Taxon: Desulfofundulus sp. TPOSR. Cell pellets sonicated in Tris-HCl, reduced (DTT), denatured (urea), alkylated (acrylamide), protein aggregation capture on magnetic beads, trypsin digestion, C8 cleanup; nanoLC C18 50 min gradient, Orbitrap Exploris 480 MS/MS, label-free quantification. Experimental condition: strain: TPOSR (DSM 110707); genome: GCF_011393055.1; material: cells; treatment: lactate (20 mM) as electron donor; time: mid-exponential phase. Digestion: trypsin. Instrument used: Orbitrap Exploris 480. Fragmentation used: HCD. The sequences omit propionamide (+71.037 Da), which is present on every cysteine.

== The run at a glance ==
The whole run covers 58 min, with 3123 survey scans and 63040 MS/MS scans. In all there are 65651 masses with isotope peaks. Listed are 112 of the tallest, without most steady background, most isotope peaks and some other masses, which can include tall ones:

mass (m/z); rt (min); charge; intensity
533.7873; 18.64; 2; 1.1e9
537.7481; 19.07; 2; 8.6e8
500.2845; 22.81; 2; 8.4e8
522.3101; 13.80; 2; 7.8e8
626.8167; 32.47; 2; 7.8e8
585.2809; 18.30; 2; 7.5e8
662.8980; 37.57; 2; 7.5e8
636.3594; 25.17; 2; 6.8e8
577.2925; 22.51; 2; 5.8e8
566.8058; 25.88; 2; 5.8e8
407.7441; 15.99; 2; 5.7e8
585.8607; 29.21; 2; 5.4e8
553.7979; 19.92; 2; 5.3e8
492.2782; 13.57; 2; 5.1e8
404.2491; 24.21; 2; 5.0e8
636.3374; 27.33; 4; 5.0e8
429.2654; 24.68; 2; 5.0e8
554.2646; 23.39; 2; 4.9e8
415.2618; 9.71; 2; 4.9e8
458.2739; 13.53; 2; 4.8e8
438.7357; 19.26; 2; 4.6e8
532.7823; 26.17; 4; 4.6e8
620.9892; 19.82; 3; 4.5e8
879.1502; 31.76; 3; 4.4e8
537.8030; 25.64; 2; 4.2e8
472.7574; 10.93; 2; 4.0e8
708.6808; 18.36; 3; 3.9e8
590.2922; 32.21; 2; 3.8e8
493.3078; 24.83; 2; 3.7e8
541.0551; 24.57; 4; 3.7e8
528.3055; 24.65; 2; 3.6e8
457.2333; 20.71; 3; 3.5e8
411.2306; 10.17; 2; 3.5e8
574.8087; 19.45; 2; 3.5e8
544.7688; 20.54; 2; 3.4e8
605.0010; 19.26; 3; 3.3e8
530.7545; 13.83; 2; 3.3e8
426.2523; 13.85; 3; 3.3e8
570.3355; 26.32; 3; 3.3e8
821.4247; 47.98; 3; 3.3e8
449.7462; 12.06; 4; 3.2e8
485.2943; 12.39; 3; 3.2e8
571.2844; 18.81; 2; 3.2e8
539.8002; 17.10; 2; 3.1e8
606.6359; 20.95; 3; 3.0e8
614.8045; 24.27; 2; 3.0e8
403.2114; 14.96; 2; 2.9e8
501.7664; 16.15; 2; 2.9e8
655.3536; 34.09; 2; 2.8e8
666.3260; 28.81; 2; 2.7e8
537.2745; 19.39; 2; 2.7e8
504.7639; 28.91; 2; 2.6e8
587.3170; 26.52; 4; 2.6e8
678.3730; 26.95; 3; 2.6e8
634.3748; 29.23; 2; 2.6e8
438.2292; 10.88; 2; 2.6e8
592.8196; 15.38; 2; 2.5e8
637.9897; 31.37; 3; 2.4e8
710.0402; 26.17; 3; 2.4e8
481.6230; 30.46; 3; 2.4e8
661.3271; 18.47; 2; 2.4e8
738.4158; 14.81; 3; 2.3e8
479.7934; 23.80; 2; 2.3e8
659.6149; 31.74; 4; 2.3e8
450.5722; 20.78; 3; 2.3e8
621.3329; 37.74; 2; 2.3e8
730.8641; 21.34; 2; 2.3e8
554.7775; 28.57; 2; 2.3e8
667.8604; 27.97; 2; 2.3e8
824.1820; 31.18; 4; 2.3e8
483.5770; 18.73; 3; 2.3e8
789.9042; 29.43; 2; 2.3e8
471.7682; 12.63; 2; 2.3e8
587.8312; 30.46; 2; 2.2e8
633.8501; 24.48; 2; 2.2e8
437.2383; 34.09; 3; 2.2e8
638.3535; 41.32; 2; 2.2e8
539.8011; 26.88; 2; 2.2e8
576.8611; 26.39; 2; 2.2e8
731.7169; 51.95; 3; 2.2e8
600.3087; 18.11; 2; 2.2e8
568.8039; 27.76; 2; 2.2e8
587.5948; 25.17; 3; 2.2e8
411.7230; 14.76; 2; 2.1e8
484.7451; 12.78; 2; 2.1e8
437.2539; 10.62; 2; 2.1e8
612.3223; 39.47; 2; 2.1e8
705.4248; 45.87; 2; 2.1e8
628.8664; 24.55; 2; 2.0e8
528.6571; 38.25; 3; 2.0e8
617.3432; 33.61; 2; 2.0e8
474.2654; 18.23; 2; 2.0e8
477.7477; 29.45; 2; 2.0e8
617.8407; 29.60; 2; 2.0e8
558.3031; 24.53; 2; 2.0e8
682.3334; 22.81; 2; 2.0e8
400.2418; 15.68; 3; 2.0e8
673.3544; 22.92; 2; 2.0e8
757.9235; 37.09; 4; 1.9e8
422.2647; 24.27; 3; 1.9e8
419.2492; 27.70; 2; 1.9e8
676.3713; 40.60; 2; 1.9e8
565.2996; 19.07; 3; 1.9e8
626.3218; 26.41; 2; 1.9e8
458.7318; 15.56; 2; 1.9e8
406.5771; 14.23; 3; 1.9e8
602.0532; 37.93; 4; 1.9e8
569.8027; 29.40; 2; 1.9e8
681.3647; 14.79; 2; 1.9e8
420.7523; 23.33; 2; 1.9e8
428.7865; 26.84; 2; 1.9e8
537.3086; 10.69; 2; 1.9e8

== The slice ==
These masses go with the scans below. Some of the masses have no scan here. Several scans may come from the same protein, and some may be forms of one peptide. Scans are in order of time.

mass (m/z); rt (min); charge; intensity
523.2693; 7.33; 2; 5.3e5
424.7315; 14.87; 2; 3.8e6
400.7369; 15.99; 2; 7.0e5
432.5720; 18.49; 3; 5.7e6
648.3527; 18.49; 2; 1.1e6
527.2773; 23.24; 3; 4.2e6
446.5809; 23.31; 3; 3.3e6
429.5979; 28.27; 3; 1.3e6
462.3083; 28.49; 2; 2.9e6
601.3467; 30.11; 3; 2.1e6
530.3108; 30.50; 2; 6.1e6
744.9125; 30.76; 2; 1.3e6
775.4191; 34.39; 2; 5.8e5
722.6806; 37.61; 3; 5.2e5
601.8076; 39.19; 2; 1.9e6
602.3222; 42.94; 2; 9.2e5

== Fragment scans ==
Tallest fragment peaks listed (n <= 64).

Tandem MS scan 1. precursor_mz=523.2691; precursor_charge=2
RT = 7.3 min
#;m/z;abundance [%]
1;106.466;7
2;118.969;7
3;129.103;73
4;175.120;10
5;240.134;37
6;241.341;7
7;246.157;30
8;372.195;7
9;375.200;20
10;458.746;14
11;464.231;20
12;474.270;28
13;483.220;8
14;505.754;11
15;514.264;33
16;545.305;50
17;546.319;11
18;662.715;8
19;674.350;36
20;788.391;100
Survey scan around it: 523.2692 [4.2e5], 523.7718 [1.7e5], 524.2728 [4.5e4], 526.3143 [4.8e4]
Call: EKNEAVEAR (almost certain)
Source protein: Copper transport outer membrane protein, MctB (SAMN02745219_02225, A0A1M6I6Y3, Desulfofundulus thermosubterraneus)
Peaks accounted for:
175.12 y1
246.16 y2
375.20 y3
474.27 y4
545.31 y5
674.35 y6
788.39 y7
458.75 y8²⁺
240.13 b2-H2O
483.22 b4-H2O
514.26 precursor-H2O²⁺

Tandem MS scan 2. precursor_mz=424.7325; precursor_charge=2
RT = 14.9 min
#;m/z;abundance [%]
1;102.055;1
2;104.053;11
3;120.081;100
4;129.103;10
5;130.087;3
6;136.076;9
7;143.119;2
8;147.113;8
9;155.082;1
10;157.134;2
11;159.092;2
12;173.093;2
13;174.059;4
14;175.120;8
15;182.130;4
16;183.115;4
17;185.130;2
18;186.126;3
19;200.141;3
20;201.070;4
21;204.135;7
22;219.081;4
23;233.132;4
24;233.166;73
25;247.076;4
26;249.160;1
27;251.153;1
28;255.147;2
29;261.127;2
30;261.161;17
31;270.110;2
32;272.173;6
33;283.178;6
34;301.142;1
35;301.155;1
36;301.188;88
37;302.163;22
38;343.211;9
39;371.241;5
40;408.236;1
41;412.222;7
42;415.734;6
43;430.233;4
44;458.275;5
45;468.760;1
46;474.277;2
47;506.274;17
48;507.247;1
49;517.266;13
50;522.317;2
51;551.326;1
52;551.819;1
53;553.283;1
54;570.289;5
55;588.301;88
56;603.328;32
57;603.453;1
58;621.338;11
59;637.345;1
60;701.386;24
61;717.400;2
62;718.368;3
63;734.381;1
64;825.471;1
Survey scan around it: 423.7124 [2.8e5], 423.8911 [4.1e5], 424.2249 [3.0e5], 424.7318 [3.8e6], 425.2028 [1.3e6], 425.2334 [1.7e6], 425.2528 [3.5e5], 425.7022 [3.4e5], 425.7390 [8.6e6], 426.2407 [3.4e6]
Call: FLASEPGK (almost certain)
Source protein: Stage 0 sporulation protein A homolog (SAMN02745219_00660, A0A1M6CG43, Desulfofundulus thermosubterraneus)
Peaks accounted for:
147.11 y1
204.14 y2
301.19 y3
430.23 y4
517.27 y5
588.30 y6
701.39 y7
261.16 b2
129.10 y1-H2O
130.09 y1-NH3
186.13 y2-H2O
283.18 y3-H2O
412.22 y4-H2O
570.29 y6-H2O
233.17 a2
155.08 int(PG)
157.13 int(LA-CO)
185.13 int(LA)
102.06 imm. E
120.08 imm. F

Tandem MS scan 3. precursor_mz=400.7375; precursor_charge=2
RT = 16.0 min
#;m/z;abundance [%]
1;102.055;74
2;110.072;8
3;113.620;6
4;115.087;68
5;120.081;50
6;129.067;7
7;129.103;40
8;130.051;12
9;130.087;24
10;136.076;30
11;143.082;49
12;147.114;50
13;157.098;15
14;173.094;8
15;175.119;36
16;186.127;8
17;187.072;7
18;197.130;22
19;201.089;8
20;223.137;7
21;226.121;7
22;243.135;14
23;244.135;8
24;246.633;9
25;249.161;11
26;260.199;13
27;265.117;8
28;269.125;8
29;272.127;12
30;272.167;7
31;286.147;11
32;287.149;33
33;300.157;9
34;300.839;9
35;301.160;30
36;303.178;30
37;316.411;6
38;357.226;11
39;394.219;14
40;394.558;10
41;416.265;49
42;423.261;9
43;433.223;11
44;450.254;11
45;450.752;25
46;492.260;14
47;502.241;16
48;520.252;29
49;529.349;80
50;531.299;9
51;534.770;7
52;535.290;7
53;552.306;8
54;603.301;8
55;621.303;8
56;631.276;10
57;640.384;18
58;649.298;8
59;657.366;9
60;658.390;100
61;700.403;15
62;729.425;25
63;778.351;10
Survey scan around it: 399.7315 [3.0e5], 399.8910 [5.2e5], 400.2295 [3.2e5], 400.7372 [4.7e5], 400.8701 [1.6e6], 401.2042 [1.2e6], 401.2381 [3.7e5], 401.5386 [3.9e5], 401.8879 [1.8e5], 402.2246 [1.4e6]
Call: AAELLQR (highly likely)
Source protein: 4-diphosphocytidyl-2-C-methyl-D-erythritol kinase (ispE, A0A1M6CU04, Desulfofundulus thermosubterraneus)
Peaks accounted for:
175.12 y1
303.18 y2
416.27 y3
529.35 y4
658.39 y5
729.43 y6
143.08 b2
272.13 b3
640.38 y5-H2O
115.09 a2
102.06 imm. E
Another precursor seems to contribute: FRESEEYIK (3+, m/z 400.87): y1 147.11, y2 260.20, y3 423.26, b3 433.22, b4 520.25, y4 552.31, b5 649.30

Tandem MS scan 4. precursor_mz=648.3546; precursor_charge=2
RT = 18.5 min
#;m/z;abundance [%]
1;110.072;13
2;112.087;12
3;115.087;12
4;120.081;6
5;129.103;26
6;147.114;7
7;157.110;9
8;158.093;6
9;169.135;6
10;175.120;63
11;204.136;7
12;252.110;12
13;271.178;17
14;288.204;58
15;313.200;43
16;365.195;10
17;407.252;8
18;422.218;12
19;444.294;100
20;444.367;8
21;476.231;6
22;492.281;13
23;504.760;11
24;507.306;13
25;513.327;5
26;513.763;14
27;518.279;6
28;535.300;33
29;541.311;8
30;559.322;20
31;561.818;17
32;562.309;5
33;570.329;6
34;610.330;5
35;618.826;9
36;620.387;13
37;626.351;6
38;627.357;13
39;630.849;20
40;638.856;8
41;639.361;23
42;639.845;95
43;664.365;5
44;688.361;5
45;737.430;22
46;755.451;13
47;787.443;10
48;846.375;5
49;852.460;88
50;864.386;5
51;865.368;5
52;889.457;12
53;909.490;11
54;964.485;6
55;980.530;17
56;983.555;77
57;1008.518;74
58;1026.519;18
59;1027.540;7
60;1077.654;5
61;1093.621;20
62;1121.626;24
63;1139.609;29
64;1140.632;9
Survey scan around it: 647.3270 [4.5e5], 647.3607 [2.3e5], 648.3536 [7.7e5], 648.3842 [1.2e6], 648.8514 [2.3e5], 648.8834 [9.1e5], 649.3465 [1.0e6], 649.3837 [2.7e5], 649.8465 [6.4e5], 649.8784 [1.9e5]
Call: RLHWANTELR (almost certain)
Source protein: Guanylate kinase (gmk, A0A1M6BQT3, Desulfofundulus thermosubterraneus)
Peaks accounted for:
175.12 y1
288.20 y2
889.46 y7
1026.52 y8
513.76 y8²⁺
1139.61 y9
407.25 b3
664.37 b5
1008.52 b8
504.76 b8²⁺
157.11 y1-H2O
158.09 y1-NH3
271.18 y2-NH3
639.36 precursor-H2O²⁺
639.85 precursor-NH3²⁺
110.07 imm. H
112.09 imm. R-NH3

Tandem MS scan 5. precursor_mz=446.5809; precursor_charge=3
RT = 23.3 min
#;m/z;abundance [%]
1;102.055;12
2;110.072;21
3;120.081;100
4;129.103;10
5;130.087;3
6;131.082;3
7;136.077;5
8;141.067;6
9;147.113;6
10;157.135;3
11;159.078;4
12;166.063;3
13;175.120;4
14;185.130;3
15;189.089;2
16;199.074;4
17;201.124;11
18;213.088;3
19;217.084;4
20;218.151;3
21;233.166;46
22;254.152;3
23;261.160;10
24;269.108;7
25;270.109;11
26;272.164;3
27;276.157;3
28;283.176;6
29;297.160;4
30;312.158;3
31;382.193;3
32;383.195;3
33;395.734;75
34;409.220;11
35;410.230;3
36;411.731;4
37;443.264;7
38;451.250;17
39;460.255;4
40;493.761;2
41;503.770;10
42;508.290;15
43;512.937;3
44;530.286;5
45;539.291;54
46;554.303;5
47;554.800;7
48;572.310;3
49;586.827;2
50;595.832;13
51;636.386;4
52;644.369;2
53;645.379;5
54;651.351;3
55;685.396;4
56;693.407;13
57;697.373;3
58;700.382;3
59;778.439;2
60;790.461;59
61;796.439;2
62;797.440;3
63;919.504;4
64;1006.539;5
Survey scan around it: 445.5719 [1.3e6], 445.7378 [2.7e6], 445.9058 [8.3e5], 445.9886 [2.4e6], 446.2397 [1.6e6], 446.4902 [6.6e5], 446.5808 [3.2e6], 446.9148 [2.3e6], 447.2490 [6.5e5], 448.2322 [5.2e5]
Relative to scan 2, the neutral mass is about 489.27 Da heavier. The peaks in common include that scan's b2. Moved by the same mass: that scan's y1 to 636.39 (y5 here), y2 to 693.41 (y6 here), y3 to 790.46 (y7 here), y4 to 919.50 (y8 here), y5 to 1006.54 (y9 here).
Call: FLASEPGKVFSR (almost certain)
Source protein: Stage 0 sporulation protein A homolog (SAMN02745219_00660, A0A1M6CG43, Desulfofundulus thermosubterraneus)
Peaks accounted for:
175.12 y1
409.22 y3
508.29 y4
636.39 y5
693.41 y6
790.46 y7
395.73 y7²⁺
919.50 y8
460.26 y8²⁺
1006.54 y9
503.77 y9²⁺
539.29 y10²⁺
595.83 y11²⁺
261.16 b2
451.25 y8-H2O²⁺
586.83 y11-H2O²⁺
530.29 b10-NH3²⁺
233.17 a2
131.08 int(AS-CO)
141.07 int(AS-H2O)
157.14 int(LA-CO)
159.08 int(AS)
185.13 int(LA)
189.09 int(SE-CO)
199.07 int(SE-H2O)
217.08 int(SE)
254.15 int(LAS-H2O)
272.16 int(LAS)
283.18 int(PGK)
102.06 imm. E
120.08 imm. F

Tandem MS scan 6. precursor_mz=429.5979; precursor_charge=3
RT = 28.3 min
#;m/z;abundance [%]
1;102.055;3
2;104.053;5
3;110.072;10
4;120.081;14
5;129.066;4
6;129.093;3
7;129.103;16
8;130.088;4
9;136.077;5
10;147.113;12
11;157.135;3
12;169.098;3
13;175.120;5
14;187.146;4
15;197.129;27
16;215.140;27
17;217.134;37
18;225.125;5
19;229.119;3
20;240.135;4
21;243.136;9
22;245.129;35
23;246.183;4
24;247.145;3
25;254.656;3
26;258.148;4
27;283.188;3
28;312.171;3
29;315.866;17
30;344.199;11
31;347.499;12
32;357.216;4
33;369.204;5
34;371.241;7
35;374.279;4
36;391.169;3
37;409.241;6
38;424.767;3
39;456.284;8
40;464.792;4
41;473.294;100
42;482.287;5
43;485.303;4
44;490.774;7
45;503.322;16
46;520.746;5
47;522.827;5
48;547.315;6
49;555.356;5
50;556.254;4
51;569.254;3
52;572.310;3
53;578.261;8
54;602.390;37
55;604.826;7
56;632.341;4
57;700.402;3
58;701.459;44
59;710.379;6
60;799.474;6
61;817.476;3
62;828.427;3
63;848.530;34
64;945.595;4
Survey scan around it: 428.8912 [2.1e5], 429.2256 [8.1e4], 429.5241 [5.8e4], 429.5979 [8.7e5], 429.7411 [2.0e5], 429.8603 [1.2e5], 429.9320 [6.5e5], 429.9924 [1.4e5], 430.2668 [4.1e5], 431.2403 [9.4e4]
Call: EIVPFVVEKVK (almost certain)
Source protein: Nicotinamidase/pyrazinamidase (SAMN02745219_00961, A0A1M6DL03, Desulfofundulus thermosubterraneus)
Peaks accounted for:
147.11 y1
246.18 y2
374.28 y3
503.32 y4
602.39 y5
701.46 y6
848.53 y7
424.77 y7²⁺
473.29 y8²⁺
315.87 y8³⁺
522.83 y9²⁺
243.14 b2
129.10 y1-H2O
130.09 y1-NH3
225.13 b2-H2O
102.06 a1
215.14 a2
197.13 int(VP)
217.13 int(PF-CO)
229.12 int(VE)
240.14 int(EK-H2O)
245.13 int(PF)
247.15 int(FV)
258.15 int(EK)
344.20 int(VPF)
357.22 int(VEK)
456.28 int(VVEK)
572.31 int(PFVVE)
700.40 int(PFVVEK)
120.08 imm. F

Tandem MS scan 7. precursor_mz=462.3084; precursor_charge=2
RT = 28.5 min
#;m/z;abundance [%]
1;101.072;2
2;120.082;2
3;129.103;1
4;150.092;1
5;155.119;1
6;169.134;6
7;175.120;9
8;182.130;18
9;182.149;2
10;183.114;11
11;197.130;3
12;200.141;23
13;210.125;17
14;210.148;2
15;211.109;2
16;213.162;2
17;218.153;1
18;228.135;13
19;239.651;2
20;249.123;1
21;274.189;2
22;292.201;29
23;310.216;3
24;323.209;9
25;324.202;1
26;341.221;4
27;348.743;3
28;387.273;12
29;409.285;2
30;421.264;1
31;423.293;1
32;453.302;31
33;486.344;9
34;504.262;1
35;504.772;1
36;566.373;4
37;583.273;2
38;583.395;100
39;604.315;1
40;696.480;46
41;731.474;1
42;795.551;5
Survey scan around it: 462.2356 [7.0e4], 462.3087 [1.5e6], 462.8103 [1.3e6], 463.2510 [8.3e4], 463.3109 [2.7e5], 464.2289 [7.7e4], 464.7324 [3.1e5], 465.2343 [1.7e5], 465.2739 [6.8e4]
Call: QVLPVLVR (almost certain)
Source protein: Copper transport outer membrane protein, MctB (SAMN02745219_02225, A0A1M6I6Y3, Desulfofundulus thermosubterraneus)
Peaks accounted for:
175.12 y1
274.19 y2
387.27 y3
486.34 y4
583.40 y5
292.20 y5²⁺
696.48 y6
348.74 y6²⁺
795.55 y7
228.14 b2
341.22 b3
566.37 y5-NH3
210.13 b2-H2O
211.11 b2-NH3
323.21 b3-H2O
101.07 a1
200.14 a2
453.30 precursor-H2O²⁺
169.13 int(PV-CO)
197.13 int(PV)
213.16 int(VL)
310.22 int(VLP)
409.29 int(VLPV)

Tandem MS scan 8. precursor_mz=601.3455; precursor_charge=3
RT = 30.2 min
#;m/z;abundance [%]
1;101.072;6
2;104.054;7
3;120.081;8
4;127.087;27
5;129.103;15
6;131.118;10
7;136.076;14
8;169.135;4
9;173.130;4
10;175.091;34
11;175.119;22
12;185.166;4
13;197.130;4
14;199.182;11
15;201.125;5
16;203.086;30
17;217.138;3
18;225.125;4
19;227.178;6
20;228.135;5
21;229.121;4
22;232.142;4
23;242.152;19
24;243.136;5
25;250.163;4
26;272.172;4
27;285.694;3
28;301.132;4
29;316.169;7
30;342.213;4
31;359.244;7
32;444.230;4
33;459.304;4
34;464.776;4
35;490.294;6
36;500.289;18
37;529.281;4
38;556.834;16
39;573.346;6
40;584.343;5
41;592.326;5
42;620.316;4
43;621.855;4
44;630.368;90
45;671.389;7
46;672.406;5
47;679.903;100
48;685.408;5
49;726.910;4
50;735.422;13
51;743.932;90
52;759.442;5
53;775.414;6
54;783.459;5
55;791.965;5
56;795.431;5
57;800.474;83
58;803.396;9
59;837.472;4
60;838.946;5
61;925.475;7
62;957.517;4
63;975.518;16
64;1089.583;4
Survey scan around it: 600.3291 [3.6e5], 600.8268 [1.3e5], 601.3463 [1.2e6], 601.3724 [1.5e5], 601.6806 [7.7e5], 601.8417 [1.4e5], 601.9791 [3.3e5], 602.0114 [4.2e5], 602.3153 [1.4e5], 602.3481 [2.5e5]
Call: AMLQVFLASRPEVGKR (almost certain)
Source protein: DUF4276 family protein (GFC01_00430, A0A6N7IN56, Desulfofundulus thermobenzoicus)
Peaks accounted for:
175.12 y1
459.30 y4
685.41 y6
464.78 y8²⁺
500.29 y9²⁺
556.83 y10²⁺
630.37 y11²⁺
679.90 y12²⁺
743.93 y13²⁺
800.47 y14²⁺
203.09 b2
316.17 b3
444.23 b4
621.86 y11-NH3²⁺
671.39 y12-NH3²⁺
735.42 y13-NH3²⁺
791.97 y14-NH3²⁺
175.09 a2
201.13 int(EV-CO)
228.14 int(QV)
229.12 int(EV)
242.15 int(LQ)
101.07 imm. Q
104.05 imm. M
120.08 imm. F

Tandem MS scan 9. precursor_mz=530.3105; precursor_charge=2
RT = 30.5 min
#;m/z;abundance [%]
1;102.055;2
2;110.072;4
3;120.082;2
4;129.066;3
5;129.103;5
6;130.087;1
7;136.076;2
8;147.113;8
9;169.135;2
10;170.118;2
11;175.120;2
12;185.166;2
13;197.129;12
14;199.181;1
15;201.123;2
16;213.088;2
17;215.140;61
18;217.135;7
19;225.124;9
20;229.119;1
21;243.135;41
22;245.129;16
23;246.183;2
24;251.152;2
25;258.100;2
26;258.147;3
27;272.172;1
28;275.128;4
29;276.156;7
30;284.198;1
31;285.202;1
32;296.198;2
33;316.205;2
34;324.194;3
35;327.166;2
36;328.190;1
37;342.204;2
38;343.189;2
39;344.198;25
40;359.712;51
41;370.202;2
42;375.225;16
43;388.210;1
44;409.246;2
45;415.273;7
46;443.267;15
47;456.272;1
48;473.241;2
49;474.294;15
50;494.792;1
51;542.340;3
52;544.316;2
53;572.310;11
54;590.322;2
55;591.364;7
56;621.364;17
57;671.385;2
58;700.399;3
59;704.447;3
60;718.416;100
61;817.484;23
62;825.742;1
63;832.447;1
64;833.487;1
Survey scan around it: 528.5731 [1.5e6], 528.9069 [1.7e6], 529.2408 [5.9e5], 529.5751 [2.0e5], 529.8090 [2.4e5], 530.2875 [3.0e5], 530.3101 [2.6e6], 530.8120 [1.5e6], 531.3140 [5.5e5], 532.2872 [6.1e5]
Compared with scan 6, this peptide measures about 227.17 Da lighter. The peaks in common include that scan's b2 and y1. Shifted by that mass, divided by the ion's charge: scan 6's y4 to 276.16 (y2 here), y5 to 375.23 (y3 here), y6 to 474.29 (y4 here), y7 to 621.36 (y5 here), y8²⁺ to 359.71 (y6²⁺ here).
Call: EIVPFVVEK (almost certain)
Source protein: Nicotinamidase/pyrazinamidase (SAMN02745219_00961, A0A1M6DL03, Desulfofundulus thermosubterraneus)
Peaks accounted for:
147.11 y1
276.16 y2
375.23 y3
474.29 y4
621.36 y5
718.42 y6
359.71 y6²⁺
817.48 y7
409.25 y7²⁺
243.14 b2
342.20 b3
129.10 y1-H2O
130.09 y1-NH3
258.15 y2-H2O
700.40 y6-H2O
225.12 b2-H2O
324.19 b3-H2O
102.06 a1
215.14 a2
169.14 int(VP-CO)
197.13 int(VP)
201.12 int(VE-CO)
217.14 int(PF-CO)
229.12 int(VE)
245.13 int(PF)
328.19 int(VVE)
344.20 int(VPF)
443.27 int(VPFV)
572.31 int(PFVVE)
120.08 imm. F

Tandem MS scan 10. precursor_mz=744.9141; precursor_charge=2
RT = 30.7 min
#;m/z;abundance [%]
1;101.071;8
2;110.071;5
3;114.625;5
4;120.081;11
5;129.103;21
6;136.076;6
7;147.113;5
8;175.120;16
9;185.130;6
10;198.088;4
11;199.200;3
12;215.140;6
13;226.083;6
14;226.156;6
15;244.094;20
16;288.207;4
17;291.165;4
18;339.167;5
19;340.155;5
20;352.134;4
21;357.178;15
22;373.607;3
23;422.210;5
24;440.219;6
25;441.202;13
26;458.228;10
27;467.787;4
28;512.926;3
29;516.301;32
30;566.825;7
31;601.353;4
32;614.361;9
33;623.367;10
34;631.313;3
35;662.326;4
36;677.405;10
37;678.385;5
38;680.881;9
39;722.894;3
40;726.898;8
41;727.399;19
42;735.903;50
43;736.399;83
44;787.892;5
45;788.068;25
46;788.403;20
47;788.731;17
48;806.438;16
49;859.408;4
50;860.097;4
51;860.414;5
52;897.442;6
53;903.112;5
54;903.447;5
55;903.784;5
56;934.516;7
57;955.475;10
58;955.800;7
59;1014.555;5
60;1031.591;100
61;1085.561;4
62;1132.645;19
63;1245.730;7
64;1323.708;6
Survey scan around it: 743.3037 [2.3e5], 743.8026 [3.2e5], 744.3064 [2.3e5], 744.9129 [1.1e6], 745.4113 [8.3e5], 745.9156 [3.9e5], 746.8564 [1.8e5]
Call: QDLTPKEFELLR (almost certain)
Source protein: Stage 0 sporulation protein A homolog (SAMN02745219_00660, A0A1M6CG43, Desulfofundulus thermosubterraneus)
Peaks accounted for:
175.12 y1
288.21 y2
677.41 y5
806.44 y6
1031.59 y8
516.30 y8²⁺
1132.65 y9
566.83 y9²⁺
1245.73 y10
623.37 y10²⁺
680.88 y11²⁺
244.09 b2
357.18 b3
458.23 b4
614.36 y10-H2O²⁺
226.08 b2-H2O
339.17 b3-H2O
340.16 b3-NH3
440.22 b4-H2O
441.20 b4-NH3
101.07 a1
735.90 precursor-H2O²⁺
736.40 precursor-NH3²⁺
215.14 int(LT)
226.16 int(PK)
631.31 int(PKEFE)
120.08 imm. F

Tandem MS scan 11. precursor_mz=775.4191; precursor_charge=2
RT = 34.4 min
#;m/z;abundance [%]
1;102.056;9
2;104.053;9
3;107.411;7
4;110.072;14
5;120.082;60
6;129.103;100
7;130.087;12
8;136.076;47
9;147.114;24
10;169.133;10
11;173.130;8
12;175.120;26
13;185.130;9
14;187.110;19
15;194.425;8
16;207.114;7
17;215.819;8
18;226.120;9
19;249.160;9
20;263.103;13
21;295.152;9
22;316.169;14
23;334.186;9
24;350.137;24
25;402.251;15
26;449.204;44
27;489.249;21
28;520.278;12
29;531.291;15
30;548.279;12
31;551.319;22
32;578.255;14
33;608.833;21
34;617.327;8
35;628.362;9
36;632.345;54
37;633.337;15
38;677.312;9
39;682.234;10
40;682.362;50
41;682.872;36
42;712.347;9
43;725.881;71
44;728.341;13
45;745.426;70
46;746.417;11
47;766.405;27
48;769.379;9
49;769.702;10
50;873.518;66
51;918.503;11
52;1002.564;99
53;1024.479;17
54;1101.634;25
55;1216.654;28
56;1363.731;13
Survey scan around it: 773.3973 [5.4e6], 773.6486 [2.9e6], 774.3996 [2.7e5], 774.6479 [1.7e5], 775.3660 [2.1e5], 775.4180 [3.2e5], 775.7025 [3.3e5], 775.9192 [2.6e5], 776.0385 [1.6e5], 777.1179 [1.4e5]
Call: none found

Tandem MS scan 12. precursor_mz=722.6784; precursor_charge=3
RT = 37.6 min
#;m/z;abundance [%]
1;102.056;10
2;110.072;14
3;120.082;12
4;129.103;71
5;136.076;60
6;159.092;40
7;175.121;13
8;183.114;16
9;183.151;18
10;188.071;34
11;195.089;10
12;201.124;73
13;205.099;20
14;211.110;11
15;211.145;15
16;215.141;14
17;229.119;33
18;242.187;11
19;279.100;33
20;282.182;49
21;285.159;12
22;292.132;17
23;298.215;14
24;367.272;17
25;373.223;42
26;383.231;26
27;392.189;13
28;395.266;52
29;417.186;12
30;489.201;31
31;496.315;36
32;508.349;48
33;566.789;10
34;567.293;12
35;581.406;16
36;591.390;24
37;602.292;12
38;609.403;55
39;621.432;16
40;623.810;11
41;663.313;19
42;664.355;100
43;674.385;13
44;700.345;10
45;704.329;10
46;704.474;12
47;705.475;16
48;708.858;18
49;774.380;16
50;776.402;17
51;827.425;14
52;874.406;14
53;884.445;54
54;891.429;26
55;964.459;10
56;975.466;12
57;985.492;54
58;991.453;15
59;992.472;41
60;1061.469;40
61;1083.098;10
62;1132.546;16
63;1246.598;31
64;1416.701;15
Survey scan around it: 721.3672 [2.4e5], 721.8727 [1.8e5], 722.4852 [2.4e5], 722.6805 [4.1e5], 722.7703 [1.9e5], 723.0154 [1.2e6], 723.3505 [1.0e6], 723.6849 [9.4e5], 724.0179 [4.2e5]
Call: IKMDESWGNLTDLKENSW (almost certain)
Source protein: Guanylate kinase (gmk, A0A1M6BQT3, Desulfofundulus thermosubterraneus)
Peaks accounted for:
205.10 y1
292.13 y2
663.31 y5
776.40 y6
891.43 y7
992.47 y8
242.19 b2
373.22 b3
704.33 b6
1061.47 b9
874.41 y7-NH3
102.06 imm. E
159.09 imm. W
Another precursor seems to contribute: EVYDLMGINFTGYPGHPTR (3+, m/z 723.02): y1 175.12, b2 229.12, y6 664.36, y7 827.43, y8 884.45, y9 985.49, y11 1246.60, y13 1416.70

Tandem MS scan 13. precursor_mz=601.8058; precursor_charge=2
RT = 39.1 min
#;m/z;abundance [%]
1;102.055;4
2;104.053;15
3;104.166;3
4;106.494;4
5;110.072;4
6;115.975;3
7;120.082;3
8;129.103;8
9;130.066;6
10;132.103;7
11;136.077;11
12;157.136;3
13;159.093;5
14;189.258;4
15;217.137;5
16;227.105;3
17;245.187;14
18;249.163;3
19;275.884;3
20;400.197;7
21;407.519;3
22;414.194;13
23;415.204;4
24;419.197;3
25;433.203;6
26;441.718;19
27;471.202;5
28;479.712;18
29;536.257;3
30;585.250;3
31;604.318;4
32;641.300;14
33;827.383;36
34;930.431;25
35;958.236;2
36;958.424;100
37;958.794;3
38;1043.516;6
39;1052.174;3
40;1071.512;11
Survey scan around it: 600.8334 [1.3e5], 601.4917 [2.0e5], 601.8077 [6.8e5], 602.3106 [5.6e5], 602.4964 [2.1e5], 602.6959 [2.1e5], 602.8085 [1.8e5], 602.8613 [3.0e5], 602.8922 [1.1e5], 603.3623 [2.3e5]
Call: [-17.0265]-QM[+15.9949]ETVLGAEII (about even)
Source protein: Nicotinamidase/pyrazinamidase (SAMN02745219_00961, A0A1M6DL03, Desulfofundulus thermosubterraneus), if the peptide is right
Peaks accounted for:
132.10 y1
245.19 y2
958.42 b9
1071.51 b10
102.06 imm. E
104.05 imm. M

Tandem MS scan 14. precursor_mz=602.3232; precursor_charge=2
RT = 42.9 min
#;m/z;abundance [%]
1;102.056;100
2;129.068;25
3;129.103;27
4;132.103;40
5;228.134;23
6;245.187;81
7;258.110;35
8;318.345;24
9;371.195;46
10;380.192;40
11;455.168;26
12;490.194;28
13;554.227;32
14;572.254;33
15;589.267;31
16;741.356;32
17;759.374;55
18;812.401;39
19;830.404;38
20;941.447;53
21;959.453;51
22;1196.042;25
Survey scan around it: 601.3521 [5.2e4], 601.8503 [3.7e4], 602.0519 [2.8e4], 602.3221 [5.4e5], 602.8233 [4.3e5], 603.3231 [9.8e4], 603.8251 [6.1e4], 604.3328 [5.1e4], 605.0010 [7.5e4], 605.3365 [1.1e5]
Call: QMETVLGAEII (almost certain)
Source protein: Nicotinamidase/pyrazinamidase (SAMN02745219_00961, A0A1M6DL03, Desulfofundulus thermosubterraneus)
Peaks accounted for:
132.10 y1
245.19 y2
490.19 b4
589.27 b5
759.37 b7
830.40 b8
959.45 b9
741.36 b7-H2O
812.40 b8-H2O
941.45 b9-H2O
129.07 int(GA)
258.11 int(GAE)
371.20 int(LGAE)
102.06 imm. E

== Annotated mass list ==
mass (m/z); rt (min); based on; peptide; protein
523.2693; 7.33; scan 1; EKNEAVEAR; Copper transport outer membrane protein, MctB (A0A1M6I6Y3)
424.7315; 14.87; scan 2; FLASEPGK; Stage 0 sporulation protein A homolog (A0A1M6CG43)
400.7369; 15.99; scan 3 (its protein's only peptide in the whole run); AAELLQR; ispE (rests on one peptide)
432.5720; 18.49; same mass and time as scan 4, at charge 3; RLHWANTELR; gmk
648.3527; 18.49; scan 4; RLHWANTELR; gmk
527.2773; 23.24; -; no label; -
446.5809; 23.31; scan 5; FLASEPGKVFSR; Stage 0 sporulation protein A homolog (A0A1M6CG43)
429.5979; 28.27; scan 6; EIVPFVVEKVK; Nicotinamidase/pyrazinamidase (A0A1M6DL03)
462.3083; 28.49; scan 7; QVLPVLVR; Copper transport outer membrane protein, MctB (A0A1M6I6Y3)
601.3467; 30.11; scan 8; AMLQVFLASRPEVGKR; DUF4276 family protein (A0A6N7IN56)
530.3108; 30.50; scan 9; EIVPFVVEK; Nicotinamidase/pyrazinamidase (A0A1M6DL03)
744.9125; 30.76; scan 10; QDLTPKEFELLR; Stage 0 sporulation protein A homolog (A0A1M6CG43)
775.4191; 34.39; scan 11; no label; -
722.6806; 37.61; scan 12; IKMDESWGNLTDLKENSW; gmk
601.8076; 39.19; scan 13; [-17.0265]-QM[+15.9949]ETVLGAEII (uncertain); Nicotinamidase/pyrazinamidase (A0A1M6DL03), if the peptide is right
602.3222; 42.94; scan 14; QMETVLGAEII; Nicotinamidase/pyrazinamidase (A0A1M6DL03)

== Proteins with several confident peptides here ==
- Scans 1 and 7: 2 peptides of Copper transport outer membrane protein, MctB (SAMN02745219_02225, A0A1M6I6Y3, Desulfofundulus thermosubterraneus). These scans cover residues 56-64 and 81-88 of its 309 residues.
- Scans 2, 5 and 10: 3 peptides of Stage 0 sporulation protein A homolog (SAMN02745219_00660, A0A1M6CG43, Desulfofundulus thermosubterraneus). These scans cover residues 159-182 of its 236 residues.
- Scans 4 and 12: 2 peptides of Guanylate kinase (gmk, A0A1M6BQT3, Desulfofundulus thermosubterraneus). These scans cover residues 141-150 and 185-202 of its 202 residues.
- Scans 6, 9 and 14: 3 peptides of Nicotinamidase/pyrazinamidase (SAMN02745219_00961, A0A1M6DL03, Desulfofundulus thermosubterraneus). These scans cover residues 30-40 and 167-177 of its 177 residues. Scan 13 may belong here too.